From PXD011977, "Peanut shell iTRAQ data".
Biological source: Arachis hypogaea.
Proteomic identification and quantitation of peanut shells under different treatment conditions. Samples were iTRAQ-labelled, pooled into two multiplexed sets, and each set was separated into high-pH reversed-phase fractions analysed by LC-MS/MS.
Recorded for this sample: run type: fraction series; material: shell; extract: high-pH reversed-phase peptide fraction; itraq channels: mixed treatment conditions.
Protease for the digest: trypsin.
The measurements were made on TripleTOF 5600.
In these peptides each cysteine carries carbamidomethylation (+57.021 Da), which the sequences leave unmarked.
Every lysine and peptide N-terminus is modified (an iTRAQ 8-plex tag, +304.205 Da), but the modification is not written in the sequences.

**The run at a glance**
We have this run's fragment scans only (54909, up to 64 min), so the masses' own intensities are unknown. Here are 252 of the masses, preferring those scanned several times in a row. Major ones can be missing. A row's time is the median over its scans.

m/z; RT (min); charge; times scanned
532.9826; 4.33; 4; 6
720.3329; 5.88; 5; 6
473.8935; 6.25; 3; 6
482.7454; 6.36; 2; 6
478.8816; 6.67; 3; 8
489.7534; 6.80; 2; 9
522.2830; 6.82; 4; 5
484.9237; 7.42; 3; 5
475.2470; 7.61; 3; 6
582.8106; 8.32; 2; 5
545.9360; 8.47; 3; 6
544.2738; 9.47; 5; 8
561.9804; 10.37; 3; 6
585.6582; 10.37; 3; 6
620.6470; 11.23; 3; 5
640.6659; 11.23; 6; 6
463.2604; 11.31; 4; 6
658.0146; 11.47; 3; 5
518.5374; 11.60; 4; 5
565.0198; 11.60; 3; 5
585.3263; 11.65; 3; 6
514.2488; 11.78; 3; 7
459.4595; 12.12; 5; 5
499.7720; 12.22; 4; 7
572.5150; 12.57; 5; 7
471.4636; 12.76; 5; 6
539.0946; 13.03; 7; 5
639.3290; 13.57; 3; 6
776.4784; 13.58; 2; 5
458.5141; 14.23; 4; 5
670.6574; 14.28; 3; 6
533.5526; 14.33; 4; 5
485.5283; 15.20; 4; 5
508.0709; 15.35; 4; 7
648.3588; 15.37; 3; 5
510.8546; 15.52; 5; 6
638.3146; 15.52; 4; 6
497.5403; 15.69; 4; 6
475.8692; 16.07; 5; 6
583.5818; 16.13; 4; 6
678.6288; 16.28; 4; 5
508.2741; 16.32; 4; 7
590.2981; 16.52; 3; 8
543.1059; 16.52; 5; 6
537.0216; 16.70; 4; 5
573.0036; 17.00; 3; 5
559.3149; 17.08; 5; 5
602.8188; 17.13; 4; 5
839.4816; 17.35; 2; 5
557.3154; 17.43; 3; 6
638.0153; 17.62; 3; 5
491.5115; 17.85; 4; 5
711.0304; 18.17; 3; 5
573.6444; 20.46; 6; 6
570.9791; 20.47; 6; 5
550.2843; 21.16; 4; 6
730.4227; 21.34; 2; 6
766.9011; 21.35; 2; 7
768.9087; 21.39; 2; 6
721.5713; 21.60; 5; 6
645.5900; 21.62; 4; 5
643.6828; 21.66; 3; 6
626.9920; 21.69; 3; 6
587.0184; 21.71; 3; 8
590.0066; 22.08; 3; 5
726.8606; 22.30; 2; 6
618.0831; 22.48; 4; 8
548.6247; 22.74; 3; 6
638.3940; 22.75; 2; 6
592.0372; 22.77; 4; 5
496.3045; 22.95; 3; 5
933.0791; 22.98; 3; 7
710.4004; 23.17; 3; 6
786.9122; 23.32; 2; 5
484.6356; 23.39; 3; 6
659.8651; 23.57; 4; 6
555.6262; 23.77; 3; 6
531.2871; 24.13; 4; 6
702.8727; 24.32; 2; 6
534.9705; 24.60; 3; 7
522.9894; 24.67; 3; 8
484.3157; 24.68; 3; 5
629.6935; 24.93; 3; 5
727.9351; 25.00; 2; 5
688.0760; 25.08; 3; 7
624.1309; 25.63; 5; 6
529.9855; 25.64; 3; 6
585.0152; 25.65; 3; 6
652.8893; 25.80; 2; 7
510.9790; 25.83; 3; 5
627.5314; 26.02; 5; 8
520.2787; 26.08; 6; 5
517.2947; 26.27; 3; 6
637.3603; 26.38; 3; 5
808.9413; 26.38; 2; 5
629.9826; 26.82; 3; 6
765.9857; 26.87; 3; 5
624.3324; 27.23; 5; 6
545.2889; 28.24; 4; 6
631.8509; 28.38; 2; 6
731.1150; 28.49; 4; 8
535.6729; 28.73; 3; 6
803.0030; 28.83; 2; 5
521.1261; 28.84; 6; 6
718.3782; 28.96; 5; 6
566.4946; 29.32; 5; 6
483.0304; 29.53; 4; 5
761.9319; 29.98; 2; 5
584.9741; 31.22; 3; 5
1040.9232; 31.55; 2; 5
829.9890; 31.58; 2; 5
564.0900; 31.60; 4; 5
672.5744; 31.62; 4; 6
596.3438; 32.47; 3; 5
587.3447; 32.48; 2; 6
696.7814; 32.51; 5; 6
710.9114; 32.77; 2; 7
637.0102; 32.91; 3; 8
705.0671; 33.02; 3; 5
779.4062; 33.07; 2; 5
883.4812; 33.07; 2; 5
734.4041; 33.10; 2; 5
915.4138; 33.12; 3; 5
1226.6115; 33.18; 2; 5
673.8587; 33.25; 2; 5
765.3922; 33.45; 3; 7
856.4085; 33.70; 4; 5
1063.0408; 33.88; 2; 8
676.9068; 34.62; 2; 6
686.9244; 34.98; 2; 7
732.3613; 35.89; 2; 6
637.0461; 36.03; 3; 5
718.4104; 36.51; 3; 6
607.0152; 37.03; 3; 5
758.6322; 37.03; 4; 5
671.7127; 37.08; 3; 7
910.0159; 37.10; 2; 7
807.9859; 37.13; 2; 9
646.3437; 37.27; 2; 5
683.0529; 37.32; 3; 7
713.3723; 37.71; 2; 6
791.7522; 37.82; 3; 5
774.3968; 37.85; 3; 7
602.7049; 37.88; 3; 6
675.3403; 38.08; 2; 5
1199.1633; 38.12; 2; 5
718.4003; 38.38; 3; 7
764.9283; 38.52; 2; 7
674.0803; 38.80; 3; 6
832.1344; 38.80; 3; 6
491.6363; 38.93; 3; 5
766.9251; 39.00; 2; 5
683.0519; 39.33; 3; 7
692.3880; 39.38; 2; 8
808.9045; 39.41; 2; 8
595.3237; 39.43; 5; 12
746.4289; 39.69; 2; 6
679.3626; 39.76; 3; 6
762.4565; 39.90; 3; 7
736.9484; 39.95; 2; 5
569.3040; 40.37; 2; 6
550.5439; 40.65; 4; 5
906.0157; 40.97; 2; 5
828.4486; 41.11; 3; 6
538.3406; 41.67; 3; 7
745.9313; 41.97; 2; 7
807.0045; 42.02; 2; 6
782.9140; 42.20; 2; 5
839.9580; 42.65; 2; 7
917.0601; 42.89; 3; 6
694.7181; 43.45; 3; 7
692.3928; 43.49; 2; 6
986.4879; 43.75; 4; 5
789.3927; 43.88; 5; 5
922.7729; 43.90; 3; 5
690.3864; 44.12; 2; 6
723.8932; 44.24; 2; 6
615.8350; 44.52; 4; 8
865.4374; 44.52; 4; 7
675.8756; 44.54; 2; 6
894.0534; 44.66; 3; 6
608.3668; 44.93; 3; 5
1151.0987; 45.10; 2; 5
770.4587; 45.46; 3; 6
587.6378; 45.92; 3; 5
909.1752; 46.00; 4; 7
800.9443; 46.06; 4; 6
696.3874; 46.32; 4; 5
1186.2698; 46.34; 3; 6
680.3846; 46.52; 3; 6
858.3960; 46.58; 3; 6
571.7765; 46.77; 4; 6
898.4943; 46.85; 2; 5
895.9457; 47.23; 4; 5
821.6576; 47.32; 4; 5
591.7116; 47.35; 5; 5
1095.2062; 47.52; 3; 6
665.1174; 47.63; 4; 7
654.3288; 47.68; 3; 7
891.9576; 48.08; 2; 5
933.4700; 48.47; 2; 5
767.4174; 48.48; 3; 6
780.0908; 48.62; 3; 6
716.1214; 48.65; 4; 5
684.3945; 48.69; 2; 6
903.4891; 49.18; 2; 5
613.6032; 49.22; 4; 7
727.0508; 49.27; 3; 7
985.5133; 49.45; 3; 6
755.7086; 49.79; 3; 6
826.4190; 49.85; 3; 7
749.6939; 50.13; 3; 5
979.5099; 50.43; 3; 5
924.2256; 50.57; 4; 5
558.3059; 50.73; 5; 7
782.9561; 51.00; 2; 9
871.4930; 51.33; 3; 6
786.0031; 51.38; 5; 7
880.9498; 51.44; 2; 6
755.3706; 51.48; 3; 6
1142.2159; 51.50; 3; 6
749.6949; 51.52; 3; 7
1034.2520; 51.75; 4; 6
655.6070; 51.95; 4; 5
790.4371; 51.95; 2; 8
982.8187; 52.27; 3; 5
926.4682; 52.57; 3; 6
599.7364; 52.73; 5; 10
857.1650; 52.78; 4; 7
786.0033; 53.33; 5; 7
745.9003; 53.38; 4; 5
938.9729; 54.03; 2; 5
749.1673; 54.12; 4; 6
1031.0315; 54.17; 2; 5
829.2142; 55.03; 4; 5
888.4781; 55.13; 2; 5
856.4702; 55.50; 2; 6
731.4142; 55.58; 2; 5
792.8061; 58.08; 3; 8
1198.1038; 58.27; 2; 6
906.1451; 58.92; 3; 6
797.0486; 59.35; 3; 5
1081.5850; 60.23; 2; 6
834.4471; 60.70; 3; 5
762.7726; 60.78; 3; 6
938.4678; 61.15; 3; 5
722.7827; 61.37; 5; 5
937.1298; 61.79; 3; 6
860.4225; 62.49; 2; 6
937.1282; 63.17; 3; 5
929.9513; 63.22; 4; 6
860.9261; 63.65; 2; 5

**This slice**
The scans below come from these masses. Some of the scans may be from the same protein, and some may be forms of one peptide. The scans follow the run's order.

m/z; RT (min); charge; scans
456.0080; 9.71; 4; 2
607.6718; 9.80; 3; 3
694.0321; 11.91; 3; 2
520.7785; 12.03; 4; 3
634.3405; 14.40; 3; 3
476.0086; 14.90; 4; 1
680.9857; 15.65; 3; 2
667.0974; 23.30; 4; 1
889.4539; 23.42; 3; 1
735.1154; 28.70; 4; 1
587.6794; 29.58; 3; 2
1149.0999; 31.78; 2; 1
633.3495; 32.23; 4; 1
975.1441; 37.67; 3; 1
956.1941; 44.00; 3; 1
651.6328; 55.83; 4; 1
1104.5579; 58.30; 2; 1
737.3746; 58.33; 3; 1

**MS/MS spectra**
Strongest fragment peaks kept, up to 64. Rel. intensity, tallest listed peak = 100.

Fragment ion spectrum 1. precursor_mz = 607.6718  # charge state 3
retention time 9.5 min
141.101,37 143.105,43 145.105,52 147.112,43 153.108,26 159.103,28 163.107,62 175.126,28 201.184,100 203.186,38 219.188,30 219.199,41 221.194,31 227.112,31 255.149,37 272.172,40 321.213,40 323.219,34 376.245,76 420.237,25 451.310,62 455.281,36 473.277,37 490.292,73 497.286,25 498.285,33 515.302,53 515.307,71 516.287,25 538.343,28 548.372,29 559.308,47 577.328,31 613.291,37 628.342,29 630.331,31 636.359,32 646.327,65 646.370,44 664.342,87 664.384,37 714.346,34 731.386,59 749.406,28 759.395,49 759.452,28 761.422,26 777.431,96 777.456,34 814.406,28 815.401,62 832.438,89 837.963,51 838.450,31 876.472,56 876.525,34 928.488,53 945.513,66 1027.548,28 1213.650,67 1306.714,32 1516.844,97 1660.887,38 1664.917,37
Fragment matches:
255.149 y2-NH3
272.172 y2
376.245 b1
490.292 b2
497.286 y4-H2O
498.285 y4-NH3
515.307 y4
559.308 b3-H2O
577.328 b3
630.331 y5
714.346 y6-NH3
731.386 y6
777.431 b5
814.406 y7-H2O
815.401 y7-NH3
832.438 y7
876.525 b6
928.488 y8-NH3
945.513 y8
1027.548 y9-NH3
1306.714 b10
Leading candidate: ANSSLVLTTDSRPR (near certain)

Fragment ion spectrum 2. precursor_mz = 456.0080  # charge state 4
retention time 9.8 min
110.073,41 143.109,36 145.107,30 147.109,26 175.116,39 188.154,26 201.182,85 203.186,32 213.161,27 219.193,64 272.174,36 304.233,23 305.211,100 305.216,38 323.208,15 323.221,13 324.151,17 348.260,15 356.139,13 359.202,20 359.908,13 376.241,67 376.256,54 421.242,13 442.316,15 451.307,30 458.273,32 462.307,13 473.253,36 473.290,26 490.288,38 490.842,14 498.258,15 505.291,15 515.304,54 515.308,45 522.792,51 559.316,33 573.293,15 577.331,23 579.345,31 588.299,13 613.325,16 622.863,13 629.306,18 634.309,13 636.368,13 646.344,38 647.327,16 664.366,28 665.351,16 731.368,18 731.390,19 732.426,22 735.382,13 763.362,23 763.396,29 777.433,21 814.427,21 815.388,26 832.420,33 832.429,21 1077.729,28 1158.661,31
The same neutral mass as scan 1, in a different charge state and at about the same time. The peaks in common include scan 1's b2, b3, b5, y2, y4, y6 and y7.
Fragment matches:
175.116 y1
272.174 y2
305.216 intact tag
348.260 a1
376.256 b1
462.307 a2
473.253 y8 2+
490.288 b2
515.304 y4
522.792 y9 2+
559.316 b3-H2O
577.331 b3
579.345 y10 2+
622.863 y11 2+
636.368 a4
646.344 b4-H2O
647.327 b4-NH3
664.366 b4
731.390 y6
777.433 b5
814.427 y7-H2O
815.388 y7-NH3
832.429 y7
Leading candidate: ANSSLVLTTDSRPR (very likely)

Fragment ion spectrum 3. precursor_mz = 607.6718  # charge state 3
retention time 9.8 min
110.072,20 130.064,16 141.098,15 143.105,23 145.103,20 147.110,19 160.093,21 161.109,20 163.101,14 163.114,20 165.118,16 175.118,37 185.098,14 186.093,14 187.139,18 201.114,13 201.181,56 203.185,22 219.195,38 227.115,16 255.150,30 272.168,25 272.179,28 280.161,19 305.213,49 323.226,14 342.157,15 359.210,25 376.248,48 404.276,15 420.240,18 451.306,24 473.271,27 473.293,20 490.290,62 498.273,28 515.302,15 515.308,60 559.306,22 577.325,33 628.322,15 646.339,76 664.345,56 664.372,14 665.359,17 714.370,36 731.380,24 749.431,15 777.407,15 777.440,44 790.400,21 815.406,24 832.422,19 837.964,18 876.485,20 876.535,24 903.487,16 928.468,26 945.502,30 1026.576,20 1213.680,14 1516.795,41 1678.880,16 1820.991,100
Same precursor as scan 1 and at about the same time. Shared peaks include scan 1's b2, b3, b5, y2, y4, y6, y7 and y8.
Fragment matches:
175.118 y1
255.150 y2-NH3
272.168 y2
305.213 intact tag
376.248 b1
473.271 b2-NH3
490.290 b2
498.273 y4-NH3
515.302 y4
559.306 b3-H2O
577.325 b3
646.339 b4-H2O
664.345 b4
714.370 y13-H2O 2+
731.380 y6
777.440 b5
815.406 y7-NH3
832.422 y7
928.468 y8-NH3
945.502 y8
1026.576 y9-H2O
Leading candidate: ANSSLVLTTDSRPR (near certain)

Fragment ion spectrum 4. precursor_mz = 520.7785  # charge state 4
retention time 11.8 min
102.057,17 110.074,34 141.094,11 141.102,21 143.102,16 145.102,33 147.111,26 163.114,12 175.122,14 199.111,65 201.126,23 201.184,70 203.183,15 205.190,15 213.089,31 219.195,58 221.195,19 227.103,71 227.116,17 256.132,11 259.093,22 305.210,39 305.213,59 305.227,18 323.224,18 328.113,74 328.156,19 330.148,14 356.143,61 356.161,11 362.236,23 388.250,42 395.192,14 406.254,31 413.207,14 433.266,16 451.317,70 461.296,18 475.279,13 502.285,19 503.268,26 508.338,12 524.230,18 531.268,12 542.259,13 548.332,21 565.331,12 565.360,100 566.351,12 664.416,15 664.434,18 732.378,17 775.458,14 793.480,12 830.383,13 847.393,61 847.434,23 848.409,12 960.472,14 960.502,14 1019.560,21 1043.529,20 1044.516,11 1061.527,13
Fragment matches:
305.213 intact tag
328.113 int(PDD)
356.143 int(PEE)
406.254 b1
451.317 y1
502.285 b2-H2O
503.268 b2-NH3
548.332 y2-NH3
565.360 y2
664.434 y3
732.378 b4
775.458 y4-H2O
793.480 y4
830.383 b5-NH3
960.502 b6
1019.560 y6
1043.529 b7-H2O
1044.516 b7-NH3
1061.527 b7
Leading candidate: TNPDDLTPEEVNK (near certain)

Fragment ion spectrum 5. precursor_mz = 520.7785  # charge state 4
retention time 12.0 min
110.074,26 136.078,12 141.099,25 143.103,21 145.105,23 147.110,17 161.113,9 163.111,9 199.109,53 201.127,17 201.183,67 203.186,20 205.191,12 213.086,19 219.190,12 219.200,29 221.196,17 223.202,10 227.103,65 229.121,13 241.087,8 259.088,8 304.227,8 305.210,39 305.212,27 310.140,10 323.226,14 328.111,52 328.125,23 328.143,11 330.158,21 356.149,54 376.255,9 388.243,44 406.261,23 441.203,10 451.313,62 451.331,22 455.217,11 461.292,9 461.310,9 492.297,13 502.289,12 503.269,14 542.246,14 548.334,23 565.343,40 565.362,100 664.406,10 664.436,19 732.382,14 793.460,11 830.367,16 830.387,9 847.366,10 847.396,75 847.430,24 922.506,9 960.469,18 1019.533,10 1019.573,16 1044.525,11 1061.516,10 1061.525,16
The same precursor as scan 4 and at about the same time. Shared peaks include scan 4's b1, b4, b7, y1, y2, y3 and y6.
Fragment matches:
305.210 intact tag
328.111 int(PDD)
406.261 b1
451.313 y1
492.297 a2
502.289 b2-H2O
503.269 b2-NH3
542.246 int(PDDLT)
548.334 y2-NH3
565.362 y2
664.436 y3
732.382 b4
793.460 y4
830.387 b5-NH3
847.396 b5
922.506 y5
1019.573 y6
1044.525 b7-NH3
1061.525 b7
Leading candidate: TNPDDLTPEEVNK (near certain)

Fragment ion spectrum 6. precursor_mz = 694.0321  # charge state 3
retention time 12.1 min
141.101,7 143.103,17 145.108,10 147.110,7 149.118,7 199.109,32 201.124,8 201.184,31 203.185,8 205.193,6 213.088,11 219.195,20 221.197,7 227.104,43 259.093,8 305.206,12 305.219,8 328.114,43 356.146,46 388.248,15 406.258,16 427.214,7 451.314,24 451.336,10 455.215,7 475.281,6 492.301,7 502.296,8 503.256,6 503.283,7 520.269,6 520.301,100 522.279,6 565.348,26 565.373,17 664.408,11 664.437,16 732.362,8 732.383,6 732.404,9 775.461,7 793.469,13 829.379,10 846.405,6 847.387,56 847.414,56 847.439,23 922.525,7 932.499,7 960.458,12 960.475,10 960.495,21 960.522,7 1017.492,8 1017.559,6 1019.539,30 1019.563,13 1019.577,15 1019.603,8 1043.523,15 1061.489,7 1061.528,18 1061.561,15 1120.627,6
Same neutral mass as scan 4, in a different charge state and at about the same time. The peaks in common include scan 4's b1, b4, b6, b7, y1, y3, y4 and y6.
Fragment matches:
328.114 int(PDD)
356.146 int(PEE)
406.258 b1
451.314 y1
455.215 int(PEEV)
492.301 a2
502.296 b2-H2O
503.283 b2-NH3
520.301 b2
664.437 y3
732.383 b4
775.461 y4-H2O
793.469 y4
847.414 b5
922.525 y5
932.499 a6
960.495 b6
1019.563 y6
1043.523 b7-H2O
1061.528 b7
1120.627 y7
Leading candidate: TNPDDLTPEEVNK (near certain)

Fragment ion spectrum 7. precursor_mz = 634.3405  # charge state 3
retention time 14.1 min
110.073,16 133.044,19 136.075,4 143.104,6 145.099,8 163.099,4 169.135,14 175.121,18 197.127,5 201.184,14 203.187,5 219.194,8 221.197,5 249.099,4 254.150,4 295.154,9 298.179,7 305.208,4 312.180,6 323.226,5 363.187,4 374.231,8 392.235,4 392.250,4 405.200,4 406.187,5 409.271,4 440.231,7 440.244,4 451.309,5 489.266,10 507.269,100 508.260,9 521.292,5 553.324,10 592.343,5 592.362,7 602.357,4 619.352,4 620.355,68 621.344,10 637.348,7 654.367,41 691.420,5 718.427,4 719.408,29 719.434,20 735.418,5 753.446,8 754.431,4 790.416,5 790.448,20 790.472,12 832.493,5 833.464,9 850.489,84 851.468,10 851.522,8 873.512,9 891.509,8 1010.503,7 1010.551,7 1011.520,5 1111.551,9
Fragment matches:
110.073 imm(H)
133.044 imm(C(cam))
169.135 int(PV-CO)
175.121 y1
197.127 int(PV)
295.154 y2-NH3
298.179 int(PVT)
312.180 y2
392.250 b1
440.231 y3
489.266 b2-H2O
507.269 b2
553.324 y4
592.362 a3
602.357 b3-H2O
620.355 b3
637.348 y5-NH3
654.367 y5
719.434 b4
735.418 y6-H2O
753.446 y6
790.472 b5
832.493 y7-H2O
833.464 y7-NH3
850.489 y7
873.512 b6-H2O
891.509 b6
1010.503 y8
1111.551 y9
Leading candidate: SDLVATCPVTLQHR (near certain)

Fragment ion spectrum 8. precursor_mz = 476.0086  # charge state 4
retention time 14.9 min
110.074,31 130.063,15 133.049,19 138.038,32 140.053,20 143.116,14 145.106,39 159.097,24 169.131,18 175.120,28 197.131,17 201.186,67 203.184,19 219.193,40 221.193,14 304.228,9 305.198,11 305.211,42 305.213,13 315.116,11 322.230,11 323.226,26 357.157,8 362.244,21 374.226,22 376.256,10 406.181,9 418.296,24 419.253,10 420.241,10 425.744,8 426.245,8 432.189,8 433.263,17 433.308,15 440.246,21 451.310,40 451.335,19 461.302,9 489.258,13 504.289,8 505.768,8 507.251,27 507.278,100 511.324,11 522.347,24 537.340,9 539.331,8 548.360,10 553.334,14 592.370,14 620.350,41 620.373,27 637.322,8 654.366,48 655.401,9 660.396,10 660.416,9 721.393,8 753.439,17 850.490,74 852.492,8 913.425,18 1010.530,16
The same neutral mass as scan 7, at another charge. Shared peaks include scan 7's b2, b3, y1, y5, y6 and y7.
Fragment matches:
110.074 imm(H)
175.120 y1
305.213 intact tag
357.157 int(CPV)
425.744 y7 2+
426.245 y7 2+ M+1
432.189 int(VATC)
489.258 b2-H2O
505.768 y8 2+
507.278 b2
592.370 a3
620.350 b3
654.366 y5
753.439 y6
850.490 y7
1010.530 y8
Leading candidate: SDLVATCPVTLQHR (near certain)

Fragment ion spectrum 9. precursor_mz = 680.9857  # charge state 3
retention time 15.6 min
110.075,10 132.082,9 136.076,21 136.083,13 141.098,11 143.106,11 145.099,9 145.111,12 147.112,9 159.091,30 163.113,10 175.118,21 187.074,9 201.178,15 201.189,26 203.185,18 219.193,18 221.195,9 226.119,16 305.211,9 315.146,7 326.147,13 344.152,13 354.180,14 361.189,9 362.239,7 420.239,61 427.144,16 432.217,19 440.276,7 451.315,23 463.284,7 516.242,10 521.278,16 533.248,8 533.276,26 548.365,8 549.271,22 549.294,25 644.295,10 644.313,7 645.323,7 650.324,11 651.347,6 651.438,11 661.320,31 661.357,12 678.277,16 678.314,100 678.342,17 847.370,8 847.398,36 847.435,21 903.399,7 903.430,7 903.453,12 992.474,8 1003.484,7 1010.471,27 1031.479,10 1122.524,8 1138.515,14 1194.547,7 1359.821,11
Fragment matches:
136.076 imm(Y)
159.091 imm(W)
175.118 y1
226.119 int(PQ)
305.211 intact tag
344.152 y3-NH3
361.189 y3
420.239 b1
432.217 y4
516.242 y5-NH3
521.278 a2
533.276 y5
549.271 b2
644.295 y6-NH3
650.324 a3
661.320 y6
678.314 b3
847.398 y7
903.430 b5
992.474 y8-H2O
1010.471 y8
1031.479 b6
1138.515 y9
1194.547 b7
Leading candidate: DEEPQQYWQTAGER (near certain)

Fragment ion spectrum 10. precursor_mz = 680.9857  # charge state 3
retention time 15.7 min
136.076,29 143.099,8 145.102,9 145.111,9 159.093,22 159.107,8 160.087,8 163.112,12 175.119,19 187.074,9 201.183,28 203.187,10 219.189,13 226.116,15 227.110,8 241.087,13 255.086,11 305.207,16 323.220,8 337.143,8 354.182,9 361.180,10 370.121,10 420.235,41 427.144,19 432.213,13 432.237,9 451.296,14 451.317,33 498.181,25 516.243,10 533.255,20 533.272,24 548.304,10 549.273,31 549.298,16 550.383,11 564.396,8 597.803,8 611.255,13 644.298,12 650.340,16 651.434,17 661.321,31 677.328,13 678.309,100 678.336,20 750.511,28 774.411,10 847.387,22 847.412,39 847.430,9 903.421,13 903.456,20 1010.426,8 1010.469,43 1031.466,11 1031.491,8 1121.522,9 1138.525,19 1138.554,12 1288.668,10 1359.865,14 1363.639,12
Same precursor as scan 9 and at about the same time. The peaks in common include scan 9's y1, y3, y4, y5, y6, y7, y8 and y9.
Fragment matches:
136.076 imm(Y)
159.093 imm(W)
175.119 y1
361.180 y3
420.235 b1
432.213 y4
516.243 y5-NH3
533.272 y5
549.273 b2
644.298 y6-NH3
650.340 a3
661.321 y6
678.336 b3
847.412 y7
903.421 b5
1010.469 y8
1031.491 b6
1121.522 y9-NH3
1138.525 y9
1363.639 y11
Leading candidate: DEEPQQYWQTAGER (near certain)

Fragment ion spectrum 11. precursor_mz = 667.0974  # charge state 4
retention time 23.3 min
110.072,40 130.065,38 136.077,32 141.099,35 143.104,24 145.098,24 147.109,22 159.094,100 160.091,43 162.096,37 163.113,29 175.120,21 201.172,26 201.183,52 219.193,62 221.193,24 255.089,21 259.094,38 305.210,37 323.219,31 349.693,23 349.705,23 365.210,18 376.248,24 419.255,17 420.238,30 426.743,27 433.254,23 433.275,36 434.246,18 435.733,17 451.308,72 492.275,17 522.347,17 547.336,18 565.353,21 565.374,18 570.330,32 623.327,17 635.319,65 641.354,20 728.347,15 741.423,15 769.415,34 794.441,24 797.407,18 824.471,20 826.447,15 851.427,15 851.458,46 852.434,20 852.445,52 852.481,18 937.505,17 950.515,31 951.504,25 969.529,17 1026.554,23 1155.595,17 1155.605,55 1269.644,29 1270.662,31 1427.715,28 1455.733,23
Fragment matches:
110.072 imm(H)
159.094 imm(W)
305.210 intact tag
349.693 b5 2+
376.248 b1
426.743 b7-H2O 2+
433.275 b2
435.733 b7 2+
451.308 y1
565.353 y2
570.330 b3
635.319 b11 2+
641.354 b4
741.423 a6
769.415 b6
794.441 y5
851.458 y6
852.445 b7-H2O
950.515 y7
969.529 b8
1026.554 b9
1155.605 b10
1269.644 b11
1455.733 b12
Leading candidate: AGHAGATVGENWFIVGGGDNK (near certain)

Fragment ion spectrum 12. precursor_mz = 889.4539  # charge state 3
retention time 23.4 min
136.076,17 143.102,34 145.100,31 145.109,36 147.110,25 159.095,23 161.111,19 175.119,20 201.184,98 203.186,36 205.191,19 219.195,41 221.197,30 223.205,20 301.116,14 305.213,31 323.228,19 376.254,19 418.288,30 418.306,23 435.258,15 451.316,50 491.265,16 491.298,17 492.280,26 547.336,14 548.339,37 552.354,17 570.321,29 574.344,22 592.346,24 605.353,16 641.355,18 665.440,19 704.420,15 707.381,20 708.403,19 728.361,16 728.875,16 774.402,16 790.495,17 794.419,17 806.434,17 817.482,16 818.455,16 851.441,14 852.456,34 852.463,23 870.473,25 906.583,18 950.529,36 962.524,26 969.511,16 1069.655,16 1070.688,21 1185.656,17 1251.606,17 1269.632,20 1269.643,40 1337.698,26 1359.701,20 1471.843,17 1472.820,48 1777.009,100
Fragment matches:
305.213 intact tag
376.254 b1
451.316 y1
548.339 y2-NH3
570.321 b3
641.355 b4
728.361 b12 2+
794.419 y5
851.441 y6
852.463 b7-H2O
870.473 b7
950.529 y7
1251.606 b11-H2O
1269.643 b11
Leading candidate: AGHAGATVGENWFIVGGGDNK via the M+1 peak (near certain)

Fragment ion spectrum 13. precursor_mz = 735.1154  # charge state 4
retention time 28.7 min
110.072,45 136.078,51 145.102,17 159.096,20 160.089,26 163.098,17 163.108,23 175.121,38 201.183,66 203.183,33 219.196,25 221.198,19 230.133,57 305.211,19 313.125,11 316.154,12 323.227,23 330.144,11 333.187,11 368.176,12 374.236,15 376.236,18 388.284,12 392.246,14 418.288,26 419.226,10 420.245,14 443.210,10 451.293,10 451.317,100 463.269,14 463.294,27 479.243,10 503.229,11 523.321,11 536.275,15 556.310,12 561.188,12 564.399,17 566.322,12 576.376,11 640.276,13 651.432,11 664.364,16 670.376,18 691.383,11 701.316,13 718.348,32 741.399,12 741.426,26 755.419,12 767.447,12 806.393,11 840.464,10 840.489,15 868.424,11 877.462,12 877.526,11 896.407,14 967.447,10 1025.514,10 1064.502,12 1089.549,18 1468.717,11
Fragment matches: no assignments
Leading candidate: no peptide assigned

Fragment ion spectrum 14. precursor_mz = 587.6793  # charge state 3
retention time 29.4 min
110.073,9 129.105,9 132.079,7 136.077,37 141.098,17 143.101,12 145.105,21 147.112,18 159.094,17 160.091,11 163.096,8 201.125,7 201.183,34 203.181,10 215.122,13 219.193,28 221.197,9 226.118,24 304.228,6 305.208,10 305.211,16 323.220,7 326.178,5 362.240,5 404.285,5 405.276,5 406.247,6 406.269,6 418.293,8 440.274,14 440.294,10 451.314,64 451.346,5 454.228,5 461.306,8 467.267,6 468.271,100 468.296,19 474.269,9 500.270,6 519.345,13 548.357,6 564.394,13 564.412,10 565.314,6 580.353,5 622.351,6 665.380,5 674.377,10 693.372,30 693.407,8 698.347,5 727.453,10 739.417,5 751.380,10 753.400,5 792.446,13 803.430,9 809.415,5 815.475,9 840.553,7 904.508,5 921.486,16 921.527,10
Fragment matches:
136.077 imm(Y)
305.208 intact tag
440.274 a1
451.314 y1
468.271 b1
564.394 y2
665.380 a3
693.372 b3
727.453 y3
792.446 b4
921.486 b5
Leading candidate: YPQVELYLK (very likely) / YPQVEIYLK (long shot)
I/L variants: identical fragment masses.

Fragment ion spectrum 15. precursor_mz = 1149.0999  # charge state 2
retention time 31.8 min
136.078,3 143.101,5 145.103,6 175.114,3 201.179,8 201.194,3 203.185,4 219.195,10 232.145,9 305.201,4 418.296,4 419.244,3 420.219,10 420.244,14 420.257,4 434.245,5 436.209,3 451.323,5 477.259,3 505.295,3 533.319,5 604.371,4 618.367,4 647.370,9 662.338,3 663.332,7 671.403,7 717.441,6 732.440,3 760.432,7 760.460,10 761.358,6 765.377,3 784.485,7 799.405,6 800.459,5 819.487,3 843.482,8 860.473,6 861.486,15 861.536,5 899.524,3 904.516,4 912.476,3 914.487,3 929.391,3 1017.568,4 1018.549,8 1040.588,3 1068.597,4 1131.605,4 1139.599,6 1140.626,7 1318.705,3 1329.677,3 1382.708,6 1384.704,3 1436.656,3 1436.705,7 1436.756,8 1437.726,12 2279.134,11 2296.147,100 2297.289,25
Fragment matches:
136.078 imm(Y)
420.244 b1
451.323 y1
533.319 b2
647.370 b3
671.403 y3
760.460 b4
784.485 y4
843.482 b5-H2O
861.486 b5
899.524 y5
1140.626 prec-NH3 2+
1436.756 y9
Leading candidate: DLNLTPNYYDLYGK (near certain)

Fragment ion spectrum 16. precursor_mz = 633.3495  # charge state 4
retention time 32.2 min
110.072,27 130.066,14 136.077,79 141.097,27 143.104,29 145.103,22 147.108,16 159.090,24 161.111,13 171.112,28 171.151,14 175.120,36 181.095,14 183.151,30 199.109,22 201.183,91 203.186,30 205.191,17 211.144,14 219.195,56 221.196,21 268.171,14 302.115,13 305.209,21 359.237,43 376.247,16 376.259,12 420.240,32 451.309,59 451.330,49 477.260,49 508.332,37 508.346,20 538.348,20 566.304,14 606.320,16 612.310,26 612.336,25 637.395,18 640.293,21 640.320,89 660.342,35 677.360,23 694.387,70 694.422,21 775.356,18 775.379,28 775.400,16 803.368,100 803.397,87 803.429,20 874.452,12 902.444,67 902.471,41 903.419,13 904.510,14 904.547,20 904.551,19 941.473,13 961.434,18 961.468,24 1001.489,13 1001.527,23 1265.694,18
Fragment matches:
136.077 imm(Y)
420.240 b1
477.260 b2
508.346 y2
612.336 a3
637.395 y3
640.320 b3
775.400 a4
803.397 b4
902.444 b5
904.547 y6
1001.527 b6
Leading candidate: DGYYVVVGGITPTPLGEGK (near certain)

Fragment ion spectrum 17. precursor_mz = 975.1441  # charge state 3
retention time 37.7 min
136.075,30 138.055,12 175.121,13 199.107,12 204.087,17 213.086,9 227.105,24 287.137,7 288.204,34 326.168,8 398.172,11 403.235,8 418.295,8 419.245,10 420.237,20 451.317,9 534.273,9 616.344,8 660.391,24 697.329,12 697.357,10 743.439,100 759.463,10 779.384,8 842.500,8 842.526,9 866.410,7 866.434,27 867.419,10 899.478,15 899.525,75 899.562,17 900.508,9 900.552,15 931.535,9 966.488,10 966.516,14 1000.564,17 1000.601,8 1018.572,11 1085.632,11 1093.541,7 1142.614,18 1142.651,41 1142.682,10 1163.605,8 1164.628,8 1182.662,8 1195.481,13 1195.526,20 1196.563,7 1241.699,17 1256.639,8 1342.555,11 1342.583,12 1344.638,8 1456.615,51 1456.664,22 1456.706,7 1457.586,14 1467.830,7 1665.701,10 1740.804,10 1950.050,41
Fragment matches:
136.075 imm(Y)
175.121 y1
288.204 y2
326.168 int(PEV)
420.237 b1
534.273 b2
697.357 b3
743.439 y7
842.500 y8
899.525 y9
966.488 y19-NH3 2+
1085.632 y11
1142.651 y12
1195.526 b7
1241.699 y13
1342.583 b8
1456.615 b9
1467.830 y15
1665.701 b11-NH3
Leading candidate: DNYYDYGFNPEVGSVGVPVASTIR (near certain)

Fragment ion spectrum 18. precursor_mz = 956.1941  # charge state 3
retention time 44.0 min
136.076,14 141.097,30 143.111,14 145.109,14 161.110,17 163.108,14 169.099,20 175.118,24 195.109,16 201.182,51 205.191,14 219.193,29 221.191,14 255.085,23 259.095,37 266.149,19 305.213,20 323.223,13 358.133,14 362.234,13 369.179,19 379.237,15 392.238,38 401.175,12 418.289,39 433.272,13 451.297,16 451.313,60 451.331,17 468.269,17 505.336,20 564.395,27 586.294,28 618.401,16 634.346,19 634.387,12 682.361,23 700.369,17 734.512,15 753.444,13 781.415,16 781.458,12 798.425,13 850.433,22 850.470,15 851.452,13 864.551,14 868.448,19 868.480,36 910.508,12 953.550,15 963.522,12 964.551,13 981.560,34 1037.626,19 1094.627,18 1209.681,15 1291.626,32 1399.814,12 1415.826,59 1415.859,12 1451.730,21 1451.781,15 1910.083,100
Fragment matches:
266.149 int(PPA)
305.213 intact tag
379.237 int(PPAL)
418.289 b1
451.313 y1
505.336 b2
564.395 y2
734.512 y4
850.470 b5-H2O
868.480 b5
981.560 b6
1037.626 y7
1094.627 b7
1415.826 y11
1451.781 b10
Leading candidate: LSEFSIINQDPPALSSEAVIK (near certain)

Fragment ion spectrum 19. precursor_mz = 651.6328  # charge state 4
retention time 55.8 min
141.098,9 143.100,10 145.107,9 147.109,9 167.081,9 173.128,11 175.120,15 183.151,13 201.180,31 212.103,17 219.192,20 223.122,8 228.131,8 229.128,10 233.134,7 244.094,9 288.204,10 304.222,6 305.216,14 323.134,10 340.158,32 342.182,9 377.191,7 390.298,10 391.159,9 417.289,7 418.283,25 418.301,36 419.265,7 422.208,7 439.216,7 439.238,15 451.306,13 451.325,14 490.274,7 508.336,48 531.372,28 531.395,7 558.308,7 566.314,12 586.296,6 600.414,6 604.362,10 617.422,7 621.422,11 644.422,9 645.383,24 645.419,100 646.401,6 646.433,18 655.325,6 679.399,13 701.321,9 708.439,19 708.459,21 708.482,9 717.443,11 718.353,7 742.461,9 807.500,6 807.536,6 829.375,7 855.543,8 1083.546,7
Fragment matches:
305.216 intact tag
390.298 a1
391.159 int(FDQ)
418.301 b1
451.325 y1
508.336 y2
531.372 b2
586.296 int(PNQVF)
617.422 a3
621.422 y3
645.419 b3
701.321 int(PNQVFD)
708.459 y4
807.536 y5
Leading candidate: LLNPIPNQVFDQLVSIGK (very likely)

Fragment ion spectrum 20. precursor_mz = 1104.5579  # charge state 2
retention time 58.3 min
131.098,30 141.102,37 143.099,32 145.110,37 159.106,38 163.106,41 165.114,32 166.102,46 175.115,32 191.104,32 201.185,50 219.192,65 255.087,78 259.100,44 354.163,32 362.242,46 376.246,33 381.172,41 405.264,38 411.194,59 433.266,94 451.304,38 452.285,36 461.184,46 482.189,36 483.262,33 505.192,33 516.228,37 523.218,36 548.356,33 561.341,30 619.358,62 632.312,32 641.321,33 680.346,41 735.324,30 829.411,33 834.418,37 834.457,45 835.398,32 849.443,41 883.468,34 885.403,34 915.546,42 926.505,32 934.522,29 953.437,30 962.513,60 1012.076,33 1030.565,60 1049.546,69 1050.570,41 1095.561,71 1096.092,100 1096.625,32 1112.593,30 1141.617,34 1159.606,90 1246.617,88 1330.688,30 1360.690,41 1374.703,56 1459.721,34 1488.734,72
Fragment matches:
175.115 y1
405.264 a2
433.266 b2
680.346 y12 2+
834.418 y7
849.443 b5
934.522 a6
962.513 b6
1049.546 b7
1095.561 prec-H2O 2+
1246.617 y11
1374.703 b10
1488.734 y13
Leading candidate: GAWTELSPLDVMQMLGR (very likely)

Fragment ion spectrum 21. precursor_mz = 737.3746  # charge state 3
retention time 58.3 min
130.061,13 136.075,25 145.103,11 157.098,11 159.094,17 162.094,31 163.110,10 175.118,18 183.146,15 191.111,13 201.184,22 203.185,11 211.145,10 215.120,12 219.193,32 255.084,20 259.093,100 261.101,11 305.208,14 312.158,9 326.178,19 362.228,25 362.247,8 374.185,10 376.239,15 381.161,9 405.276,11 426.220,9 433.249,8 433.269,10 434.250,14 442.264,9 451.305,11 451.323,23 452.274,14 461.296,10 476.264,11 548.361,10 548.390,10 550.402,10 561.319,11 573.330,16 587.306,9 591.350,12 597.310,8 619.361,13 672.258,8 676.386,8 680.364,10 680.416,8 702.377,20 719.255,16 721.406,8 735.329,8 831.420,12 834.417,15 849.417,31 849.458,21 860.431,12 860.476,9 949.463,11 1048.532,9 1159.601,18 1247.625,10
Fragment matches:
159.094 imm(W)
175.118 y1
362.228 b1
405.276 a2
433.269 b2
476.264 y4
587.306 y5-NH3
591.350 a3
619.361 b3
680.364 y12 2+
702.377 b4-H2O
831.420 b5-H2O
834.417 y7
849.458 b5
949.463 y8
1159.601 y10
Leading candidate: GAWTELSPLDVMQMLGR via the M+2 peak (near certain)

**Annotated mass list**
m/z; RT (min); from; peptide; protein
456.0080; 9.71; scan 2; ANSSLVLTTDSRPR; RNA helicase (A0A445E8L3)
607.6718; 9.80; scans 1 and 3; ANSSLVLTTDSRPR; RNA helicase (A0A445E8L3)
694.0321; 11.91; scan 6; TNPDDLTPEEVNK; Formate--tetrahydrofolate ligase (A0A445BDW2)
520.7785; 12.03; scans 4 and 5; TNPDDLTPEEVNK; Formate--tetrahydrofolate ligase (A0A445BDW2)
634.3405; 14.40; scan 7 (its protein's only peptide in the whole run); SDLVATCPVTLQHR; Osmotin-like protein (A0A445E480) (rests on one peptide)
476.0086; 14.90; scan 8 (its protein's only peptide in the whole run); SDLVATCPVTLQHR; Osmotin-like protein (A0A445E480) (rests on one peptide)
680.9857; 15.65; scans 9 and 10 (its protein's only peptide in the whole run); DEEPQQYWQTAGER; Transmembrane protein (A0A444ZKT9) (rests on one peptide)
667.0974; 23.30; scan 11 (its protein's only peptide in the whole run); AGHAGATVGENWFIVGGGDNK; ACB domain-containing protein (A0A445BKI9) (rests on one peptide)
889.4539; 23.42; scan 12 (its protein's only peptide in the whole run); AGHAGATVGENWFIVGGGDNK via the M+1 peak; ACB domain-containing protein (A0A445BKI9) (rests on one peptide)
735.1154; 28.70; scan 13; unassigned; -
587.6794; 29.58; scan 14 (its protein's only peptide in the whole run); YPQVELYLK; NADH:ubiquinone reductase (non-electrogenic) (A0A445E8H6) (rests on one peptide)
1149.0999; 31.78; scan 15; DLNLTPNYYDLYGK; Formate--tetrahydrofolate ligase (A0A445BDW2)
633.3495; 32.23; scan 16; DGYYVVVGGITPTPLGEGK; Formate--tetrahydrofolate ligase (A0A445BDW2)
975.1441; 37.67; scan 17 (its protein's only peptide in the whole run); DNYYDYGFNPEVGSVGVPVASTIR; Lysosomal beta A mannosidase (A0A444YK12) (rests on one peptide)
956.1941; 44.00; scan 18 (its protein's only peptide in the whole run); LSEFSIINQDPPALSSEAVIK; Ureidoglycolate hydrolase (A0A444XQR9) (rests on one peptide)
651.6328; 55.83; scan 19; LLNPIPNQVFDQLVSIGK; RNA helicase (A0A445E8L3)
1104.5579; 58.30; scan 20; GAWTELSPLDVMQMLGR; RNA helicase (A0A445E8L3)
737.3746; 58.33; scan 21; GAWTELSPLDVMQMLGR via the M+2 peak; RNA helicase (A0A445E8L3)

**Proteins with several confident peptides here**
- Scans 1, 2, 3, 19, 20 and 21: 3 peptides of RNA helicase (Ahy_A02g005841, A0A445E8L3). These scans cover residues 21-34, 170-187 and 873-889 of its 2252 residues.
- Scans 4, 5, 6, 15 and 16: 3 peptides of Formate--tetrahydrofolate ligase (Ahy_A09g041768, A0A445BDW2). These scans cover residues 37-50, 68-86 and 206-218 of its 636 residues.